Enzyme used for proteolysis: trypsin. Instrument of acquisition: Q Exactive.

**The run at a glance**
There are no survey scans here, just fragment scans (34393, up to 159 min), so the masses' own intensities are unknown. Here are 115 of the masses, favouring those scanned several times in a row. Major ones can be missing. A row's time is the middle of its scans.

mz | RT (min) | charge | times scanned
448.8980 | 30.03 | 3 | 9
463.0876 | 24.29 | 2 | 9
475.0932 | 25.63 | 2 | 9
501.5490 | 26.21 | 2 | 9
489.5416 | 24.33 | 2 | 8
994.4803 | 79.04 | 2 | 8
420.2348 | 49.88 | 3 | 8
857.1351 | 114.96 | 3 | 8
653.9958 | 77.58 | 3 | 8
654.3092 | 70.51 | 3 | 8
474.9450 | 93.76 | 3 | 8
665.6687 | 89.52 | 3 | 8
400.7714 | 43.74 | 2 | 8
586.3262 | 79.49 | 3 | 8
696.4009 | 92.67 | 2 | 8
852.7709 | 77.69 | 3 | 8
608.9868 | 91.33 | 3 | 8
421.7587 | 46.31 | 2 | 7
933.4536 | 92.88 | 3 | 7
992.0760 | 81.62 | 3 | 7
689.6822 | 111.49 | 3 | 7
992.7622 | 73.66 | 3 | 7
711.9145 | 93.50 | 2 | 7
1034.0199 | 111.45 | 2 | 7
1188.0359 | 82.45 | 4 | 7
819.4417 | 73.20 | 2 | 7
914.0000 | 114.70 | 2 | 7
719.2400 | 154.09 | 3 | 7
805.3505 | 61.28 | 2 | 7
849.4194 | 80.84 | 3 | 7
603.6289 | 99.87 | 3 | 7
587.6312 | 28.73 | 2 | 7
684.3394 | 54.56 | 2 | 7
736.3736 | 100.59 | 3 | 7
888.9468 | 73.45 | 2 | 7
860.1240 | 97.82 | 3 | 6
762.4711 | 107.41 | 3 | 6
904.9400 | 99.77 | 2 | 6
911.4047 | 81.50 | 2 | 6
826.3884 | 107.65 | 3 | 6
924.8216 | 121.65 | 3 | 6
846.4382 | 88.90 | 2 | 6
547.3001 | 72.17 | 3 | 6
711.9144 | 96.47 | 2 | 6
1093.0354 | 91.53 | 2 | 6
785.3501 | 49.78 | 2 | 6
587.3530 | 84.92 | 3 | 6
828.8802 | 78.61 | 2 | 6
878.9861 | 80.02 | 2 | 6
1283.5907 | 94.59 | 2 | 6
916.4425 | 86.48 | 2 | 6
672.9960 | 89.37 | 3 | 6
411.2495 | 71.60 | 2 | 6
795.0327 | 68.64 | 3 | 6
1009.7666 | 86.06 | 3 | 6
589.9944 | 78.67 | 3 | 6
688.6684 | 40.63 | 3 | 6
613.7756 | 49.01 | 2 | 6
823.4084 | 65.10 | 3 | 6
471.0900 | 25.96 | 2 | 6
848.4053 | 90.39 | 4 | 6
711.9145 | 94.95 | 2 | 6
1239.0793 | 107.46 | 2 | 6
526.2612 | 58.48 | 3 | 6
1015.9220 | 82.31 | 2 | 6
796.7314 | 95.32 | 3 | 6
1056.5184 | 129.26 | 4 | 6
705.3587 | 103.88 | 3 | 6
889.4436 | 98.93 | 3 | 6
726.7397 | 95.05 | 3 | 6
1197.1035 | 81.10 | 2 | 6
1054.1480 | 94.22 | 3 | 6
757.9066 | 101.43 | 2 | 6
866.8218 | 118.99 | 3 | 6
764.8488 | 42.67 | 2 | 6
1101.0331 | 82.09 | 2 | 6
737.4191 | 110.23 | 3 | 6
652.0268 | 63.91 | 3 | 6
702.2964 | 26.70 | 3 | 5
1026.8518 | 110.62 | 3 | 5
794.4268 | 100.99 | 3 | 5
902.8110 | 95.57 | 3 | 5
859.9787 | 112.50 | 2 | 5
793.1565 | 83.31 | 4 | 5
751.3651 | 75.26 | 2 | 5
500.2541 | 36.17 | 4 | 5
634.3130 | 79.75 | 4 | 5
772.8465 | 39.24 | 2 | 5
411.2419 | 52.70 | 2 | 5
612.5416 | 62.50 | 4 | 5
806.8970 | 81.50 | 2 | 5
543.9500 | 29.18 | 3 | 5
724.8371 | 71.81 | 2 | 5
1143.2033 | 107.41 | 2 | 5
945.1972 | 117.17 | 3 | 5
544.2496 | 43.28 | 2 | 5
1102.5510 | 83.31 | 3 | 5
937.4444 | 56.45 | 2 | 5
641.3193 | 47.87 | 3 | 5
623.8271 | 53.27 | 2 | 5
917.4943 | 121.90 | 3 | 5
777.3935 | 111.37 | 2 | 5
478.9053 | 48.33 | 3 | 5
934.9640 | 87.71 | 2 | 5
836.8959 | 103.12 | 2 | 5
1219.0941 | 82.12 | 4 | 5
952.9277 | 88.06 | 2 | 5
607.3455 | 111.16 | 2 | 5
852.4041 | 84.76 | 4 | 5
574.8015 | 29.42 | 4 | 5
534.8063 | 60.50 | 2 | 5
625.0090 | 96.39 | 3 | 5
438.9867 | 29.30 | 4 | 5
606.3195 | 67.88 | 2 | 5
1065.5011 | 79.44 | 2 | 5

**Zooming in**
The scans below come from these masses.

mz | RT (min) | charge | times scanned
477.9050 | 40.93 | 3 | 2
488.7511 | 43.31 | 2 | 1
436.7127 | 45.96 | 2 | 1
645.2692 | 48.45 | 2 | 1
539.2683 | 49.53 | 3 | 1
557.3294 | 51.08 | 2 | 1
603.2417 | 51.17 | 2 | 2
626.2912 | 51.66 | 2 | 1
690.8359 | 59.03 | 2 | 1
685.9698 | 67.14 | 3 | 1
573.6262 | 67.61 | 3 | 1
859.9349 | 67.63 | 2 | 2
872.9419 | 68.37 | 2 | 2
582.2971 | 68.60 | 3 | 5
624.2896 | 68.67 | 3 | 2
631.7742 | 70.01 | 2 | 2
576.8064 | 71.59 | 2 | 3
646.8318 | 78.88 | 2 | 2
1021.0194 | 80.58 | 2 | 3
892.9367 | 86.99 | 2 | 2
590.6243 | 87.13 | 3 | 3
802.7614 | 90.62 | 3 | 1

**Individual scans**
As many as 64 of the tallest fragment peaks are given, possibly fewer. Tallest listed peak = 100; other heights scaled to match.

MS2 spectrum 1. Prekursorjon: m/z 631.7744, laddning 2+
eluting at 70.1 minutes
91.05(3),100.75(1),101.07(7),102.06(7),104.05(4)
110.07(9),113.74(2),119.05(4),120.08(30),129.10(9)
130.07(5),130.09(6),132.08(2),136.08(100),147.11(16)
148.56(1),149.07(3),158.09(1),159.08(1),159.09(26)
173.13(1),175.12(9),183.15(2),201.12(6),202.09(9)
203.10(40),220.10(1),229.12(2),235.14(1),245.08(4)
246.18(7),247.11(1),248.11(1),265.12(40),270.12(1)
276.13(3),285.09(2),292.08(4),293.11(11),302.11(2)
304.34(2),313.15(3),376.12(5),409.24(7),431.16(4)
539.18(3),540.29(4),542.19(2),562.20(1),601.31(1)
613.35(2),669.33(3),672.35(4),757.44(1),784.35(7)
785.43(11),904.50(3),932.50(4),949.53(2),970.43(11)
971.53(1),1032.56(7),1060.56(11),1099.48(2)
Peptide matches:
1) YEWDEMYVK [99%]
Matched peaks:
147.11: y1+
246.18: y2+
409.24: y3+
540.29: y4+
669.33: y5+
784.35: y6+
970.43: y7+
1099.48: y8+
293.11: b2+
129.10: y1-H2O+
130.09: y1-NH3+
265.12: a2+
245.08: internal DE
302.11: internal WD
376.12: internal DEM
431.16: internal EWD
539.18: internal DEMY
562.20: internal WDEM
102.06: imm. E
104.05: imm. M
136.08: imm. Y
159.09: imm. W

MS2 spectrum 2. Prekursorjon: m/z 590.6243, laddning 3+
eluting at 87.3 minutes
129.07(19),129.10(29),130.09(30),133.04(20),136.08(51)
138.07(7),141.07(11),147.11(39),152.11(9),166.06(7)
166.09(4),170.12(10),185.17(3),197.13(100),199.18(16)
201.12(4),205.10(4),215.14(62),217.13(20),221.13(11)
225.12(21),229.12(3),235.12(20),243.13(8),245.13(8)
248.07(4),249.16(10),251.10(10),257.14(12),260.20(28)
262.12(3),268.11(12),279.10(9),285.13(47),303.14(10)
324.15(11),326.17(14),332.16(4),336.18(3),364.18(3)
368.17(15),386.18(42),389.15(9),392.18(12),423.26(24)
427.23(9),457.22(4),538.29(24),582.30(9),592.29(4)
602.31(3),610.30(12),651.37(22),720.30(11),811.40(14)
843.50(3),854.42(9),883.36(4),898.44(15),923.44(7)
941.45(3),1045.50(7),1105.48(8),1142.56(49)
Peptide matches: no reliable match

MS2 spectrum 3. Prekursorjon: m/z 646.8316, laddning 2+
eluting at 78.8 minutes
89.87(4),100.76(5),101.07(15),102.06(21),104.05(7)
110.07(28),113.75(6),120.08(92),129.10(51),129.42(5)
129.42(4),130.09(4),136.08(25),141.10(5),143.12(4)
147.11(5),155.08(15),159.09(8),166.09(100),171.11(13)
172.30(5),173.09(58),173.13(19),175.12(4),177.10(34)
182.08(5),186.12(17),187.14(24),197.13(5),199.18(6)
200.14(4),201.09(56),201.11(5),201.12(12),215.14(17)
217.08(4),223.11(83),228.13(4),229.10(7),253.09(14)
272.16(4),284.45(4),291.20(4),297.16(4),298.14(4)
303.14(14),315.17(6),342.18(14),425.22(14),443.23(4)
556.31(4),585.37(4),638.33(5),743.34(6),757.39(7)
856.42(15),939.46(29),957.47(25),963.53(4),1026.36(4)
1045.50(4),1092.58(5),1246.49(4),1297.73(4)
Peptide matches:
1) AEEGKPMLTIGF [99%]
Matched peaks:
166.09: y1+
223.11: y2+
963.53: y9+
1092.58: y10+
201.09: b2+
743.34: b7+
856.42: b8+
957.47: b9+
298.14: b6-NH3++
939.46: b9-H2O+
173.09: a2+
143.12: internal IG-CO
171.11: internal IG
186.12: internal GK
187.14: internal LT-CO
197.13: internal LT-H2O
201.11: internal PM-CO
215.14: internal LT
229.10: internal PM
272.16: internal TIG
297.16: internal EGK-H2O
315.17: internal EGK
342.18: internal PML
443.23: internal PMLT
556.31: internal PMLTI
102.06: imm. E
104.05: imm. M
120.08: imm. F

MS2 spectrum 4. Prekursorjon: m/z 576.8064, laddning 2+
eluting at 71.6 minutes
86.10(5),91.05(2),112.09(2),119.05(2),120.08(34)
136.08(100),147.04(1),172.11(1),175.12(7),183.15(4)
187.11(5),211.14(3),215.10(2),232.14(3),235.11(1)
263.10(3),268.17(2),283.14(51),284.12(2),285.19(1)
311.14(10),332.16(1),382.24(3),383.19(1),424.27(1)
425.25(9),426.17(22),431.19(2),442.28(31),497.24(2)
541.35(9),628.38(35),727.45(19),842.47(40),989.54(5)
Peptide matches:
1) YFDVSVPIGR [99%]
Matched peaks:
175.12: y1+
232.14: y2+
442.28: y4+
541.35: y5+
628.38: y6+
727.45: y7+
842.47: y8+
989.54: y9+
311.14: b2+
426.17: b3+
424.27: y4-H2O+
425.25: y4-NH3+
283.14: a2+
183.15: internal PI-CO
187.11: internal VS
211.14: internal PI
215.10: internal DV
235.11: internal FD-CO
263.10: internal FD
268.17: internal PIG
86.10: imm. L/I
112.09: imm. R-NH3
120.08: imm. F
136.08: imm. Y

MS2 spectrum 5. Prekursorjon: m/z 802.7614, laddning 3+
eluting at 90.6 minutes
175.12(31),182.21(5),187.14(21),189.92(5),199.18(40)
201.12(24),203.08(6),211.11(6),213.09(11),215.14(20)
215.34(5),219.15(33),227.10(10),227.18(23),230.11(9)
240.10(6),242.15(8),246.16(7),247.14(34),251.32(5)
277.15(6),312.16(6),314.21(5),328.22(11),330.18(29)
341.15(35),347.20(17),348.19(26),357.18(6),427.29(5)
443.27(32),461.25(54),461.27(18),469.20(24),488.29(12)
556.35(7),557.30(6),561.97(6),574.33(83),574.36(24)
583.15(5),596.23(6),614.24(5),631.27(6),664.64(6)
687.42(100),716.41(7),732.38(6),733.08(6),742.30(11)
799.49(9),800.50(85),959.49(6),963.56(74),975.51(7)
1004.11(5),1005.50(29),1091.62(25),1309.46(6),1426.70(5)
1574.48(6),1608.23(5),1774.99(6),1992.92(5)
Peptide matches:
1) FVTLLQGDTPDQQYLILNTAR [99%]
Matched peaks:
175.12: y1+
246.16: y2+
347.20: y3+
461.25: y4+
574.33: y5+
687.42: y6+
800.50: y7+
963.56: y8+
1091.62: y9+
247.14: b2+
348.19: b3+
461.27: b4+
574.36: b5+
975.51: b9+
557.30: y5-NH3+
330.18: b3-H2O+
443.27: b4-H2O+
556.35: b5-H2O+
219.15: a2+
187.14: internal TL-CO
199.18: internal LL-CO
201.12: internal VT
213.09: internal PD
215.14: internal TL
227.18: internal LL
242.15: internal LQ
277.15: internal YL
314.21: internal VTL
328.22: internal TLL
341.15: internal PDQ
427.29: internal VTLL
469.20: internal PDQQ

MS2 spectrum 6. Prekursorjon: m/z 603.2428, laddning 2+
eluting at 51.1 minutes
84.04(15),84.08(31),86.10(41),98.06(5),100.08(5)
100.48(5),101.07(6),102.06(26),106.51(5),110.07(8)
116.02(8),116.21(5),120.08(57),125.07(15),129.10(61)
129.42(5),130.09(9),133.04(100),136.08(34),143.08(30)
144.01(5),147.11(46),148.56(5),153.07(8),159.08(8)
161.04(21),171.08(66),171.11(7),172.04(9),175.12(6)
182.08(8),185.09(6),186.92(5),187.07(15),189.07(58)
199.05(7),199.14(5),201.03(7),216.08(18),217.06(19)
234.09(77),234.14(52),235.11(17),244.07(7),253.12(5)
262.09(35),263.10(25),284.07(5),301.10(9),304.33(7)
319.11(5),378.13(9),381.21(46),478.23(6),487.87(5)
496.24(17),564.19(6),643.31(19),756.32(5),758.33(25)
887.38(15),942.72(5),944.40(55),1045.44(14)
Peptide matches:
1) C(cam)TGEDFDFSK [99%]
Matched peaks:
147.11: y1+
234.14: y2+
381.21: y3+
496.24: y4+
643.31: y5+
758.33: y6+
887.38: y7+
944.40: y8+
1045.44: y9+
262.09: b2+
319.11: b3+
129.10: y1-H2O+
130.09: y1-NH3+
478.23: y4-H2O+
244.07: b2-H2O+
301.10: b3-H2O+
133.04: a1+
234.09: a2+
159.08: internal TG
187.07: internal GE
235.11: internal FS
263.10: internal DF
378.13: internal DFD
84.04: imm. E-H2O
84.08: imm. K-NH3
102.06: imm. E
120.08: imm. F

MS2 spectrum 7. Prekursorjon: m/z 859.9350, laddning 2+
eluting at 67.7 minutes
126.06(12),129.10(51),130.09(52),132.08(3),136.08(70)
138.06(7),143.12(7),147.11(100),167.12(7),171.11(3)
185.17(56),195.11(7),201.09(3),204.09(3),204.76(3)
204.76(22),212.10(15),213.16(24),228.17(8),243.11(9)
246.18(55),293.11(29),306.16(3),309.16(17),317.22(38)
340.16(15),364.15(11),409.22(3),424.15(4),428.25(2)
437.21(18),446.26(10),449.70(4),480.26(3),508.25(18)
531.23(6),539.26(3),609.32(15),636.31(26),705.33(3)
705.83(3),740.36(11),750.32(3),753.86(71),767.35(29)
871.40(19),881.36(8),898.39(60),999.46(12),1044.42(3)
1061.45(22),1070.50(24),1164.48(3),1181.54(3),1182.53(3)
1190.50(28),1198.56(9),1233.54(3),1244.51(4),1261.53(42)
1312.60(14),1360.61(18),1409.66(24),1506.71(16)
Peptide matches:
1) IVPPNQAQMMYEAVK [99%]
Matched peaks:
147.11: y1+
246.18: y2+
317.22: y3+
446.26: y4+
609.32: y5+
740.36: y6+
871.40: y7+
999.46: y8+
1070.50: y9+
1198.56: y10+
1312.60: y11+
1409.66: y12+
705.33: y12++
1506.71: y13+
753.86: y13++
213.16: b2+
129.10: y1-H2O+
130.09: y1-NH3+
228.17: y2-H2O+
428.25: y4-H2O+
1181.54: y10-NH3+
185.17: a2+
143.12: internal AV-CO
167.12: internal PP-CO
171.11: internal AV
195.11: internal PP
201.09: internal EA
212.10: internal PN
243.11: internal NQ
293.11: internal YE
309.16: internal PPN
340.16: internal PNQ
364.15: internal YEA
424.15: internal MYE
437.21: internal PPNQ
508.25: internal PPNQA
539.26: internal PNQAQ
636.31: internal PPNQAQ
136.08: imm. Y
705.83: y12++ iso1

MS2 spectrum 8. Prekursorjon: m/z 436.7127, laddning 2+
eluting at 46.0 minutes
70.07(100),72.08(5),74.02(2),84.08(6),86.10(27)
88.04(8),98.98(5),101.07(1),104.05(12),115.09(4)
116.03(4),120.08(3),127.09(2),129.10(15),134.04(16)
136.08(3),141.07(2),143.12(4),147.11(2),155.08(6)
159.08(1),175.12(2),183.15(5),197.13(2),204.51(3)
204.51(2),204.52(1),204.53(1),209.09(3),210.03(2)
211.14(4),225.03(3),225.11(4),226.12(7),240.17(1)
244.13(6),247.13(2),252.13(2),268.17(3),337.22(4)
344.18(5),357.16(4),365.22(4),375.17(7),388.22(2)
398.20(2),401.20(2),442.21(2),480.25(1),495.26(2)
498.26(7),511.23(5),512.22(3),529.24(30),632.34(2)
Peptide matches:
1) DKMPGPLD [99%]
Matched peaks:
134.04: y1+
247.13: y2+
344.18: y3+
401.20: y4+
498.26: y5+
244.13: b2+
375.17: b3+
529.24: b5+
116.03: y1-H2O+
480.25: y5-H2O+
226.12: b2-H2O+
357.16: b3-H2O+
511.23: b5-H2O+
512.22: b5-NH3+
88.04: a1+
127.09: internal PG-CO
155.08: internal PG
183.15: internal PL-CO
211.14: internal PL
252.13: internal PGP
268.17: internal GPL
365.22: internal PGPL
70.07: imm. P
84.08: imm. K-NH3
86.10: imm. L/I
104.05: imm. M

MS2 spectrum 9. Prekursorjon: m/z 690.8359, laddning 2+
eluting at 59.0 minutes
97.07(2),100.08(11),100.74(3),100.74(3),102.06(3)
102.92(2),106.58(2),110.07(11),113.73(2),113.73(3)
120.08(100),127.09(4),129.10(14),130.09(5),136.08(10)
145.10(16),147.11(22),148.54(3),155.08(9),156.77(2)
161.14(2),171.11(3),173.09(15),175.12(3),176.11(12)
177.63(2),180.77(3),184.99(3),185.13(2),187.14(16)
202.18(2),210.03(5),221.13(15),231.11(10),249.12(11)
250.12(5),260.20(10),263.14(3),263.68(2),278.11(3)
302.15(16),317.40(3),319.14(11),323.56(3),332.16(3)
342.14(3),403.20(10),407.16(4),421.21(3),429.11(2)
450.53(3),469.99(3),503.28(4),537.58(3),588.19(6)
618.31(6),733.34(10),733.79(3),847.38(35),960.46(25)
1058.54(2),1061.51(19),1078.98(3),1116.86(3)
Peptide matches:
1) ATFTLNDDNELK [99%]
Matched peaks:
147.11: y1+
260.20: y2+
503.28: y4+
618.31: y5+
733.34: y6+
847.38: y7+
960.46: y8+
1061.51: y9+
173.09: b2+
421.21: b4+
129.10: y1-H2O+
130.09: y1-NH3+
155.08: b2-H2O+
302.15: b3-H2O+
403.20: b4-H2O+
145.10: a2+
221.13: internal TF-CO
231.11: internal TF-H2O
249.12: internal TF
102.06: imm. E
120.08: imm. F

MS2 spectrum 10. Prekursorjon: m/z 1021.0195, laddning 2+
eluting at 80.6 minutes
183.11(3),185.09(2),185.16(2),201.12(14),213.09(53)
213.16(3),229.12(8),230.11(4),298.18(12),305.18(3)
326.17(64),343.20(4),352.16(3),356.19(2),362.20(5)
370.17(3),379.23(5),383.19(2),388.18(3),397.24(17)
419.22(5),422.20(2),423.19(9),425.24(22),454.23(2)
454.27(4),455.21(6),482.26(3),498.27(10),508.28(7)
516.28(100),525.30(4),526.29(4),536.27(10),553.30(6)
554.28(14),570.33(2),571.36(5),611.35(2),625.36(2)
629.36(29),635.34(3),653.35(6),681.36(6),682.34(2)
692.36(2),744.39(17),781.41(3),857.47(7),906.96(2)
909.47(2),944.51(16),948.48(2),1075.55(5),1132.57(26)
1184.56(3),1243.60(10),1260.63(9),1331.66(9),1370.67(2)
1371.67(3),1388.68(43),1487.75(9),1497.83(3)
Peptide matches:
1) EVPDLVGAQGMSIDLPGGGTK [75%]
Matched peaks:
305.18: y3+
362.20: y4+
419.22: y5+
516.28: y6+
629.36: y7+
744.39: y8+
857.47: y9+
944.51: y10+
1075.55: y11+
1132.57: y12+
1260.63: y13+
1331.66: y14+
1388.68: y15+
1487.75: y16+
906.96: y19++
229.12: b2+
326.17: b3+
554.28: b5+
653.35: b6+
781.41: b8+
909.47: b9+
1184.56: b12+
498.27: y6-H2O+
611.35: y7-H2O+
1243.60: y13-NH3+
1370.67: y15-H2O+
1371.67: y15-NH3+
423.19: b4-H2O+
536.27: b5-H2O+
635.34: b6-H2O+
692.36: b7-H2O+
948.48: b10-H2O+
201.12: a2+
298.18: a3+
526.29: a5+
625.36: a6+
185.09: internal PD-CO
185.16: internal LV-CO
213.09: internal PD
213.16: internal LV
356.19: internal VGAQ
370.17: internal PGGGT
383.19: internal DLPG
425.24: internal VPDL
482.26: internal PDLVG
553.30: internal PDLVGA

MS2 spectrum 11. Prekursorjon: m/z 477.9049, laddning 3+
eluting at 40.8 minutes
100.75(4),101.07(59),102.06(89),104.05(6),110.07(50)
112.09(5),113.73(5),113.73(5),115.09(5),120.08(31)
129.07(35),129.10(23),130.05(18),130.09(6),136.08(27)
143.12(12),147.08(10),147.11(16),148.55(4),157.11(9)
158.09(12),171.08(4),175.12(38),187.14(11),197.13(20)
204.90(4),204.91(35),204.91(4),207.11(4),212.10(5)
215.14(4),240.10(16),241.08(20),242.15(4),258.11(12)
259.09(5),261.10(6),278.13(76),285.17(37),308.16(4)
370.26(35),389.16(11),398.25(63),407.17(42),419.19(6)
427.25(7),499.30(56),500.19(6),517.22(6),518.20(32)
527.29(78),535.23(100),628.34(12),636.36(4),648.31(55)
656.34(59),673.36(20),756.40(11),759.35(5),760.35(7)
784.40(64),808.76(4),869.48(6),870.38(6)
Peptide matches:
1) RQIEEQLQECR [99%]
Matched peaks:
175.12: y1+
278.13: y2+
407.17: y3+
535.23: y4+
648.31: y5+
285.17: b2+
398.25: b3+
527.29: b4+
656.34: b5+
784.40: b6+
157.11: y1-H2O+
158.09: y1-NH3+
261.10: y2-NH3+
389.16: y3-H2O+
517.22: y4-H2O+
518.20: y4-NH3+
759.35: y6-NH3+
370.26: a3+
499.30: a4+
628.34: a5+
756.40: a6+
240.10: internal EQ-H2O
241.08: internal EE-H2O
242.15: internal QI
258.11: internal EQ
259.09: internal EE
101.07: imm. Q
102.06: imm. E
112.09: imm. R-NH3

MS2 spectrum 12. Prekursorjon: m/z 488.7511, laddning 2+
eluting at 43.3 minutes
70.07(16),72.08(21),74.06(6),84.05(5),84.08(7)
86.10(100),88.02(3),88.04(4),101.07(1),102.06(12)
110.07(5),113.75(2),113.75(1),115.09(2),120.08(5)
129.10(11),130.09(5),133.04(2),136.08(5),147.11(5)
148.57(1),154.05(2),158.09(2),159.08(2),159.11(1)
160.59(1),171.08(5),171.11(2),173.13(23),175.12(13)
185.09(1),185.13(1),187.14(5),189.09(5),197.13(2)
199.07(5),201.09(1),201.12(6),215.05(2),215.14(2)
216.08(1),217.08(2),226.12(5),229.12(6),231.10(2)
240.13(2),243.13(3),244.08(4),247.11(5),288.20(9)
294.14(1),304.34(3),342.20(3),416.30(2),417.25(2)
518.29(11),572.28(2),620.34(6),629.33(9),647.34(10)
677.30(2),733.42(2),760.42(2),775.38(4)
Peptide matches:
1) ESIETEIR [99%]
Matched peaks:
175.12: y1+
288.20: y2+
417.25: y3+
518.29: y4+
647.34: y5+
760.42: y6+
217.08: b2+
158.09: y1-NH3+
629.33: y5-H2O+
199.07: b2-H2O+
102.06: a1+
189.09: a2+
173.13: internal SI-CO
201.12: internal SI
215.14: internal IE-CO
231.10: internal ET
243.13: internal IE
74.06: imm. T
84.05: imm. E-H2O
86.10: imm. L/I

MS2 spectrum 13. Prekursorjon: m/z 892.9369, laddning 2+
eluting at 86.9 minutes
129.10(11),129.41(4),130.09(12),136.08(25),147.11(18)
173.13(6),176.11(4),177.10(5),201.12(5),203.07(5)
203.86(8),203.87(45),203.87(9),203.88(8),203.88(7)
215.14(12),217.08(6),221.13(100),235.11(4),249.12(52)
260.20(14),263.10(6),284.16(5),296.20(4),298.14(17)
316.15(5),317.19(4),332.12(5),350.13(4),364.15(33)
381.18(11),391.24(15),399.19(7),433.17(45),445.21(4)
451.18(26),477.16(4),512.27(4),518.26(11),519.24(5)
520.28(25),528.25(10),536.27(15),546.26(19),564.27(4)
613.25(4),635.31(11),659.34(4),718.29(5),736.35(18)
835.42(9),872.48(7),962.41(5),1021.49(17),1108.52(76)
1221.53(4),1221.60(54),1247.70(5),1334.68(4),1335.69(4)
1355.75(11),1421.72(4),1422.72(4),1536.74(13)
Peptide matches:
1) TFDSILSEGVTDEMIK [99%]
Matched peaks:
147.11: y1+
260.20: y2+
391.24: y3+
520.28: y4+
635.31: y5+
736.35: y6+
835.42: y7+
1021.49: y9+
1108.52: y10+
1221.60: y11+
1334.68: y12+
1421.72: y13+
1536.74: y14+
249.12: b2+
364.15: b3+
451.18: b4+
564.27: b5+
129.10: y1-H2O+
130.09: y1-NH3+
433.17: b4-H2O+
546.26: b5-H2O+
659.34: b6-H2O+
221.13: a2+
536.27: a5+
173.13: internal SI-CO
201.12: internal SI
203.07: internal DS
217.08: internal SE
235.11: internal FD-CO
263.10: internal FD
298.14: internal DSI-H2O
316.15: internal DSI
332.12: internal FDS-H2O
350.13: internal FDS
477.16: internal TDEM
1335.69: y12+ iso1
1422.72: y13+ iso1

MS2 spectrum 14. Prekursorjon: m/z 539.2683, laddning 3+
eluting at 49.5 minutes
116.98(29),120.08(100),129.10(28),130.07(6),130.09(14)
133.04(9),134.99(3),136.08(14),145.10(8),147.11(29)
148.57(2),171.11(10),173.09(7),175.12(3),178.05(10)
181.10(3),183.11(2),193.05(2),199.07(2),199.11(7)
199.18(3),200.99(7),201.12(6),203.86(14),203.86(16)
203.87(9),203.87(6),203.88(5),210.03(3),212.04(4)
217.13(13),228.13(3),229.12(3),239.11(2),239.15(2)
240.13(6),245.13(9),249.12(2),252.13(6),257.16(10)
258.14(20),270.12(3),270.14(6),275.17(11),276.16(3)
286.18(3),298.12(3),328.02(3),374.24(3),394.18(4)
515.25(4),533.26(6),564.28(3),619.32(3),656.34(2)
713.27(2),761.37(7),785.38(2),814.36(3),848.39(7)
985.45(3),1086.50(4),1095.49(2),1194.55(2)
Peptide matches:
1) FPTALTHNDNMVQK [99%]
Matched peaks:
147.11: y1+
275.17: y2+
374.24: y3+
619.32: y5+
848.39: y7+
985.45: y8+
1086.50: y9+
245.13: b2+
129.10: y1-H2O+
130.09: y1-NH3+
257.16: y2-H2O+
258.14: y2-NH3+
217.13: a2+
145.10: internal TA-CO
171.11: internal PT-CO
173.09: internal TA
181.10: internal PT-H2O
199.11: internal PT
228.13: internal VQ
239.11: internal TH
252.13: internal PTA-H2O
270.14: internal PTA
286.18: internal TAL
120.08: imm. F

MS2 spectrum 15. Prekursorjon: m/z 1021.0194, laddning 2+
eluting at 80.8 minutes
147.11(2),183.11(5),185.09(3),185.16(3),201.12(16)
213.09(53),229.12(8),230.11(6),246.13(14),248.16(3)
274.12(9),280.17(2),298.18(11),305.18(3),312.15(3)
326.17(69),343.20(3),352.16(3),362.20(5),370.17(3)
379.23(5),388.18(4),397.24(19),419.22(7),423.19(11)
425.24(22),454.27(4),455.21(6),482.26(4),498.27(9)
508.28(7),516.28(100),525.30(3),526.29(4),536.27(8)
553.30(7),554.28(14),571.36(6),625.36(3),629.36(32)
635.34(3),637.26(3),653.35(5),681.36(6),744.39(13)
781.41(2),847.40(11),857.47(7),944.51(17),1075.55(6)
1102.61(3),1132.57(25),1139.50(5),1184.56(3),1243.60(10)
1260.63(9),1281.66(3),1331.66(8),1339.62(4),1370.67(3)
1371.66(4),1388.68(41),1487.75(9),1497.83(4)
Peptide matches:
1) EVPDLVGAQGMSIDLPGGGTK [75%]
Matched peaks:
147.11: y1+
248.16: y2+
305.18: y3+
362.20: y4+
419.22: y5+
516.28: y6+
629.36: y7+
744.39: y8+
857.47: y9+
944.51: y10+
1075.55: y11+
1132.57: y12+
1260.63: y13+
1331.66: y14+
1388.68: y15+
1487.75: y16+
229.12: b2+
326.17: b3+
554.28: b5+
653.35: b6+
781.41: b8+
1184.56: b12+
498.27: y6-H2O+
1243.60: y13-NH3+
1370.67: y15-H2O+
1371.66: y15-NH3+
423.19: b4-H2O+
536.27: b5-H2O+
635.34: b6-H2O+
201.12: a2+
298.18: a3+
526.29: a5+
625.36: a6+
185.09: internal PD-CO
213.09: internal PD
312.15: internal VPD
370.17: internal PGGGT
425.24: internal VPDL
482.26: internal PDLVG
553.30: internal PDLVGA

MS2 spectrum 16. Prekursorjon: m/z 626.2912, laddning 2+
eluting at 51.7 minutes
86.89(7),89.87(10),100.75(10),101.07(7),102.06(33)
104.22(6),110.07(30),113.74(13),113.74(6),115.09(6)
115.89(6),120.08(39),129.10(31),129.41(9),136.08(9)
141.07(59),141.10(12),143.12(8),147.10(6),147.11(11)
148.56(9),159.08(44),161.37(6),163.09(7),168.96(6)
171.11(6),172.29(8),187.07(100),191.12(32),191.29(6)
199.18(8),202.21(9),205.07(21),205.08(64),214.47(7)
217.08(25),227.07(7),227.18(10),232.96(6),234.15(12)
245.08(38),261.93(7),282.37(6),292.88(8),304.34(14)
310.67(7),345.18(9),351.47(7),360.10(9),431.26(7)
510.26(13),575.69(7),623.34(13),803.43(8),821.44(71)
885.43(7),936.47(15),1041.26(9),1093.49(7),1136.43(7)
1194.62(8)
Peptide matches:
1) ADEDPTLFESK [99%]
Matched peaks:
147.11: y1+
234.15: y2+
510.26: y4+
623.34: y5+
821.44: y7+
936.47: y8+
187.07: b2+
129.10: y1-H2O+
345.18: y3-H2O+
803.43: y7-H2O+
159.08: a2+
360.10: internal DED
102.06: imm. E
120.08: imm. F

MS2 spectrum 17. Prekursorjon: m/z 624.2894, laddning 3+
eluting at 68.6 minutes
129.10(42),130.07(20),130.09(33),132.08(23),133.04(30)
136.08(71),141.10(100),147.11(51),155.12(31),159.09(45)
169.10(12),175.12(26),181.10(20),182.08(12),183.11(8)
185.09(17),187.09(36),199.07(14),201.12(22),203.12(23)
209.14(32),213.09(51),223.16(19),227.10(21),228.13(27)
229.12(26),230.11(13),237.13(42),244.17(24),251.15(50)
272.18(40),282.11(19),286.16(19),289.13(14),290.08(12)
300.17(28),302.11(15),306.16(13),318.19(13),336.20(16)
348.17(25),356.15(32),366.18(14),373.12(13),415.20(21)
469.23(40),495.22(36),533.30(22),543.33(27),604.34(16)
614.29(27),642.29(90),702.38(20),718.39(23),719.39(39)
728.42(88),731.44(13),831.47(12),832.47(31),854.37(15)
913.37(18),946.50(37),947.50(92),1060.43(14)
Peptide matches:
1) HLDEFPDC(cam)EPEELIK [99%]
Matched peaks:
147.11: y1+
728.42: y6+
251.15: b2+
366.18: b3+
495.22: b4+
642.29: b5+
854.37: b7+
129.10: y1-H2O+
130.09: y1-NH3+
348.17: b3-H2O+
223.16: a2+
614.29: a5+
356.15: internal EPE
373.12: internal PDC(cam)
469.23: internal PEEL
133.04: imm. C(cam)

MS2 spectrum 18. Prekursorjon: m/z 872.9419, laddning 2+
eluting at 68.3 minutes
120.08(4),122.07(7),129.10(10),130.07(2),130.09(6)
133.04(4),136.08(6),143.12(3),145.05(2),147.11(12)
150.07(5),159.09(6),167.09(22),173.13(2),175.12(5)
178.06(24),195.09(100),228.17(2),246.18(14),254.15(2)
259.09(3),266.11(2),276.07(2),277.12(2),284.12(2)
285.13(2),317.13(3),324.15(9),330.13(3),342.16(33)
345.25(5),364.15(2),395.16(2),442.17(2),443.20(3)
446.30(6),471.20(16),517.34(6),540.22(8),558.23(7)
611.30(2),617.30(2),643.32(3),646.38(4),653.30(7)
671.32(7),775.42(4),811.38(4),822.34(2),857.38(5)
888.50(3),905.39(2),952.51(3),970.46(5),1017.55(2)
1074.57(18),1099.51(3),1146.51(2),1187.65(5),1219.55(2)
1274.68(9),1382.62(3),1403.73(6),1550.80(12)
Peptide matches:
1) GHFESIGEIEEATVVK [99%]
Matched peaks:
147.11: y1+
246.18: y2+
345.25: y3+
446.30: y4+
517.34: y5+
646.38: y6+
775.42: y7+
888.50: y8+
1017.55: y9+
1074.57: y10+
1187.65: y11+
1274.68: y12+
1403.73: y13+
1550.80: y14+
195.09: b2+
342.16: b3+
471.20: b4+
558.23: b5+
671.32: b6+
857.38: b8+
970.46: b9+
1099.51: b10+
129.10: y1-H2O+
130.09: y1-NH3+
228.17: y2-H2O+
324.15: b3-H2O+
540.22: b5-H2O+
653.30: b6-H2O+
1382.62: b13-H2O+
167.09: a2+
443.20: a4+
643.32: a6+
259.09: internal EE
277.12: internal FE
285.13: internal HF
330.13: internal EEA
364.15: internal FES
120.08: imm. F

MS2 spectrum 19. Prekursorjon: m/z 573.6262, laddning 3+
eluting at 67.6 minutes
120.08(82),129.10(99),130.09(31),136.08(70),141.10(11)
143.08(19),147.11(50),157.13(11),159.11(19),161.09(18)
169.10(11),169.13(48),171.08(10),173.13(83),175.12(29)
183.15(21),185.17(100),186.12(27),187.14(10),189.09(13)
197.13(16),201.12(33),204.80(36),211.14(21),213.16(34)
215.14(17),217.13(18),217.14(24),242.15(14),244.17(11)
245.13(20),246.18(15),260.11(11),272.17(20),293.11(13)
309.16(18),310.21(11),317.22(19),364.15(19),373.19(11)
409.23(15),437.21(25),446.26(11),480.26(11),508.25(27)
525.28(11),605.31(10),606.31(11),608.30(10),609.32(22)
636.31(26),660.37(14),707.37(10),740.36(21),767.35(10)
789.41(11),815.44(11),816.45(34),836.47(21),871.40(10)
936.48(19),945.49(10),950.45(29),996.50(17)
The same neutral mass as scan 7, at another charge and at about the same time. Recurring here: that scan's b2+, y1+, y2+, y3+, y4+, y5+, y6+ and y7+.
Peptide matches:
1) IVPPNQAQMMYEAVK [99%]
Matched peaks:
147.11: y1+
246.18: y2+
317.22: y3+
159.11: y3++
446.26: y4+
609.32: y5+
740.36: y6+
871.40: y7+
213.16: b2+
310.21: b3+
129.10: y1-H2O+
130.09: y1-NH3+
185.17: a2+
309.16: internal PPN
364.15: internal YEA
437.21: internal PPNQ
508.25: internal PPNQA
636.31: internal PPNQAQ
136.08: imm. Y

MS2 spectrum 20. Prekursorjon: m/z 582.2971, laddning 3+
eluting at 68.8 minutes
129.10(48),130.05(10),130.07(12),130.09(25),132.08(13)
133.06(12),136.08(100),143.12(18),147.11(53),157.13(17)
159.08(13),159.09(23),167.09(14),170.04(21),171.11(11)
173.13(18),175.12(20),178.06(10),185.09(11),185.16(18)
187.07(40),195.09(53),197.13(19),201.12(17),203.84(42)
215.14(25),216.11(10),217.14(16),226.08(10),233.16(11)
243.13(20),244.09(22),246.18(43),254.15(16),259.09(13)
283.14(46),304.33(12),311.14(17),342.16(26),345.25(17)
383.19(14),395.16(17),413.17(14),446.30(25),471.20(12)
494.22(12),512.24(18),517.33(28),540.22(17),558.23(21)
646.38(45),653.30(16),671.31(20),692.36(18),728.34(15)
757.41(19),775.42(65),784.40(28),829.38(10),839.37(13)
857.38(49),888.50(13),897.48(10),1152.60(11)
Same neutral mass as scan 18, in a different charge state. The peaks in common include scan 18's y1+, y2+, y3+, y4+, y5+, y6+, y7+ and y8+.
Peptide matches:
1) GHFESIGEIEEATVVK [99%]
Matched peaks:
147.11: y1+
246.18: y2+
345.25: y3+
173.13: y3++
446.30: y4+
517.33: y5+
646.38: y6+
775.42: y7+
888.50: y8+
195.09: b2+
342.16: b3+
471.20: b4+
558.23: b5+
671.31: b6+
728.34: b7+
857.38: b8+
129.10: y1-H2O+
130.09: y1-NH3+
215.14: y4-NH3++
757.41: y7-H2O+
540.22: b5-H2O+
653.30: b6-H2O+
839.37: b8-H2O+
167.09: a2+
829.38: a8+
143.12: internal IG-CO
159.08: internal GE-CO
171.11: internal IG
187.07: internal GE
201.12: internal SI
243.13: internal EI
259.09: internal EE

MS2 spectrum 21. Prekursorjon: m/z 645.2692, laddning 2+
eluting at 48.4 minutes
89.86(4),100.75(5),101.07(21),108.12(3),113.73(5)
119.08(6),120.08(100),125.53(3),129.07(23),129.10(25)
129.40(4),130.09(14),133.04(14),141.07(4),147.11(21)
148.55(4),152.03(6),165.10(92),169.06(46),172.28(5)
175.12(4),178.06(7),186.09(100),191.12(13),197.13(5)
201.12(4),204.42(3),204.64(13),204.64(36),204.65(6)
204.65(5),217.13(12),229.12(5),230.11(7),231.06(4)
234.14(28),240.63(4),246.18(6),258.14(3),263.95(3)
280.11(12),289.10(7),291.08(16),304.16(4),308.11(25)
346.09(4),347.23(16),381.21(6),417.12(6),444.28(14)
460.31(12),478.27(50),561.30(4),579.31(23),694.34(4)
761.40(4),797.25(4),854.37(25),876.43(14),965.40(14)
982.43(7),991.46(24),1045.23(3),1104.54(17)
Peptide matches:
1) FC(cam)QC(cam)DTPFSK [99%]
Matched peaks:
147.11: y1+
234.14: y2+
381.21: y3+
478.27: y4+
579.31: y5+
694.34: y6+
854.37: y7+
982.43: y8+
308.11: b2+
129.10: y1-H2O+
130.09: y1-NH3+
561.30: y5-H2O+
965.40: y8-NH3+
280.11: a2+
101.07: imm. Q
120.08: imm. F
133.04: imm. C(cam)
Looks chimeric with: GQLDDDADITVK (2+), giving b2+ 186.09, y2+ 246.18, y3+ 347.23, y4+ 460.31, y7+ 761.40, y8+ 876.43, y9+ 991.46, y10+ 1104.54

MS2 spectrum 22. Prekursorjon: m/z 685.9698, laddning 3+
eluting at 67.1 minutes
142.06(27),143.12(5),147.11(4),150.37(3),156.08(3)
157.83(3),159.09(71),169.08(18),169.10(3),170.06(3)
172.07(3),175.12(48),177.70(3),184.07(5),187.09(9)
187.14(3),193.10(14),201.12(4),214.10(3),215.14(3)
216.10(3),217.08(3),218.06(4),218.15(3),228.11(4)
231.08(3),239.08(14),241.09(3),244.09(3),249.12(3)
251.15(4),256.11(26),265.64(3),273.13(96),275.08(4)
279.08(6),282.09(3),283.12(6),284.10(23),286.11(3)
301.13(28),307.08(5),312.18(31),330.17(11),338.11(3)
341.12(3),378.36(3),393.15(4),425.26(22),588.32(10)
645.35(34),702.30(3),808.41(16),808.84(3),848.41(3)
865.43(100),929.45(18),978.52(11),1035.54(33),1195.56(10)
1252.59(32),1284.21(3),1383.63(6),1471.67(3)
Peptide matches:
1) NWGGNGSMGC(cam)GIGYGYLHR [95%]
Matched peaks:
175.12: y1+
312.18: y2+
425.26: y3+
588.32: y4+
645.35: y5+
808.41: y6+
865.43: y7+
978.52: y8+
1035.54: y9+
1195.56: y10+
1252.59: y11+
1383.63: y12+
301.13: b2+
848.41: y7-NH3+
283.12: b2-H2O+
284.10: b2-NH3+
341.12: b3-NH3+
273.13: a2+
172.07: internal GN
218.06: internal GC(cam)
251.15: internal LH
275.08: internal GC(cam)G
286.11: internal GGNG
159.09: imm. W

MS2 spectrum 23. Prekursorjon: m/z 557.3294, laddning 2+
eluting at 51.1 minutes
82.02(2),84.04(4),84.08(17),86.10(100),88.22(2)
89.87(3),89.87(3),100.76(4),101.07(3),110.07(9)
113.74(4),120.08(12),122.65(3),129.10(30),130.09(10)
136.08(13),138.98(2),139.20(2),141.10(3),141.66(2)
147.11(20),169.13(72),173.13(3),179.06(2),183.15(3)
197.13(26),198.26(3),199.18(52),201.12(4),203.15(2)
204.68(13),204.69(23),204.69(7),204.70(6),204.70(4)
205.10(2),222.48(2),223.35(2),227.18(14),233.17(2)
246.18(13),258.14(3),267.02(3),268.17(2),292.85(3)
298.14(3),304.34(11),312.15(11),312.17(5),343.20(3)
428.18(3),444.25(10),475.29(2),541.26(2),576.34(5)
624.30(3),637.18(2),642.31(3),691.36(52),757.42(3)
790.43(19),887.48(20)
Peptide matches:
1) LLPVDTGATVK [99%]
Matched peaks:
147.11: y1+
246.18: y2+
475.29: y5+
576.34: y6+
691.36: y7+
790.43: y8+
887.48: y9+
444.25: y9++
227.18: b2+
129.10: y1-H2O+
130.09: y1-NH3+
199.18: a2+
169.13: internal PV-CO
173.13: internal TV-CO
197.13: internal PV
201.12: internal TV
312.15: internal PVD
541.26: internal PVDTGA
84.08: imm. K-NH3
86.10: imm. L/I

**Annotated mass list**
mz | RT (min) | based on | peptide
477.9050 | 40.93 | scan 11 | RQIEEQLQECR
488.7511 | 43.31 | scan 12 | ESIETEIR
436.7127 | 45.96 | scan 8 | DKMPGPLD
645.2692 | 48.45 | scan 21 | FC(cam)QC(cam)DTPFSK
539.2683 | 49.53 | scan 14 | FPTALTHNDNMVQK
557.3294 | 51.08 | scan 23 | LLPVDTGATVK
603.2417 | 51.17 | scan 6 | C(cam)TGEDFDFSK
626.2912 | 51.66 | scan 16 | ADEDPTLFESK
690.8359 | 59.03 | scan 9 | ATFTLNDDNELK
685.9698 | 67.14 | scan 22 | NWGGNGSMGC(cam)GIGYGYLHR
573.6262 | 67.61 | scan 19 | IVPPNQAQMMYEAVK
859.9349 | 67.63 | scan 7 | IVPPNQAQMMYEAVK
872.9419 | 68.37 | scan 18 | GHFESIGEIEEATVVK
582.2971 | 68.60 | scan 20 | GHFESIGEIEEATVVK
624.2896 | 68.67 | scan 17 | HLDEFPDC(cam)EPEELIK
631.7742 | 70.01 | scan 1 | YEWDEMYVK
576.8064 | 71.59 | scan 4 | YFDVSVPIGR
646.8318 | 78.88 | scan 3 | AEEGKPMLTIGF
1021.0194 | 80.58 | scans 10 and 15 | EVPDLVGAQGMSIDLPGGGTK (uncertain)
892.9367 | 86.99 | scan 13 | TFDSILSEGVTDEMIK
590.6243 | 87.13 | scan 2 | no label
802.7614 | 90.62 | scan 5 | FVTLLQGDTPDQQYLILNTAR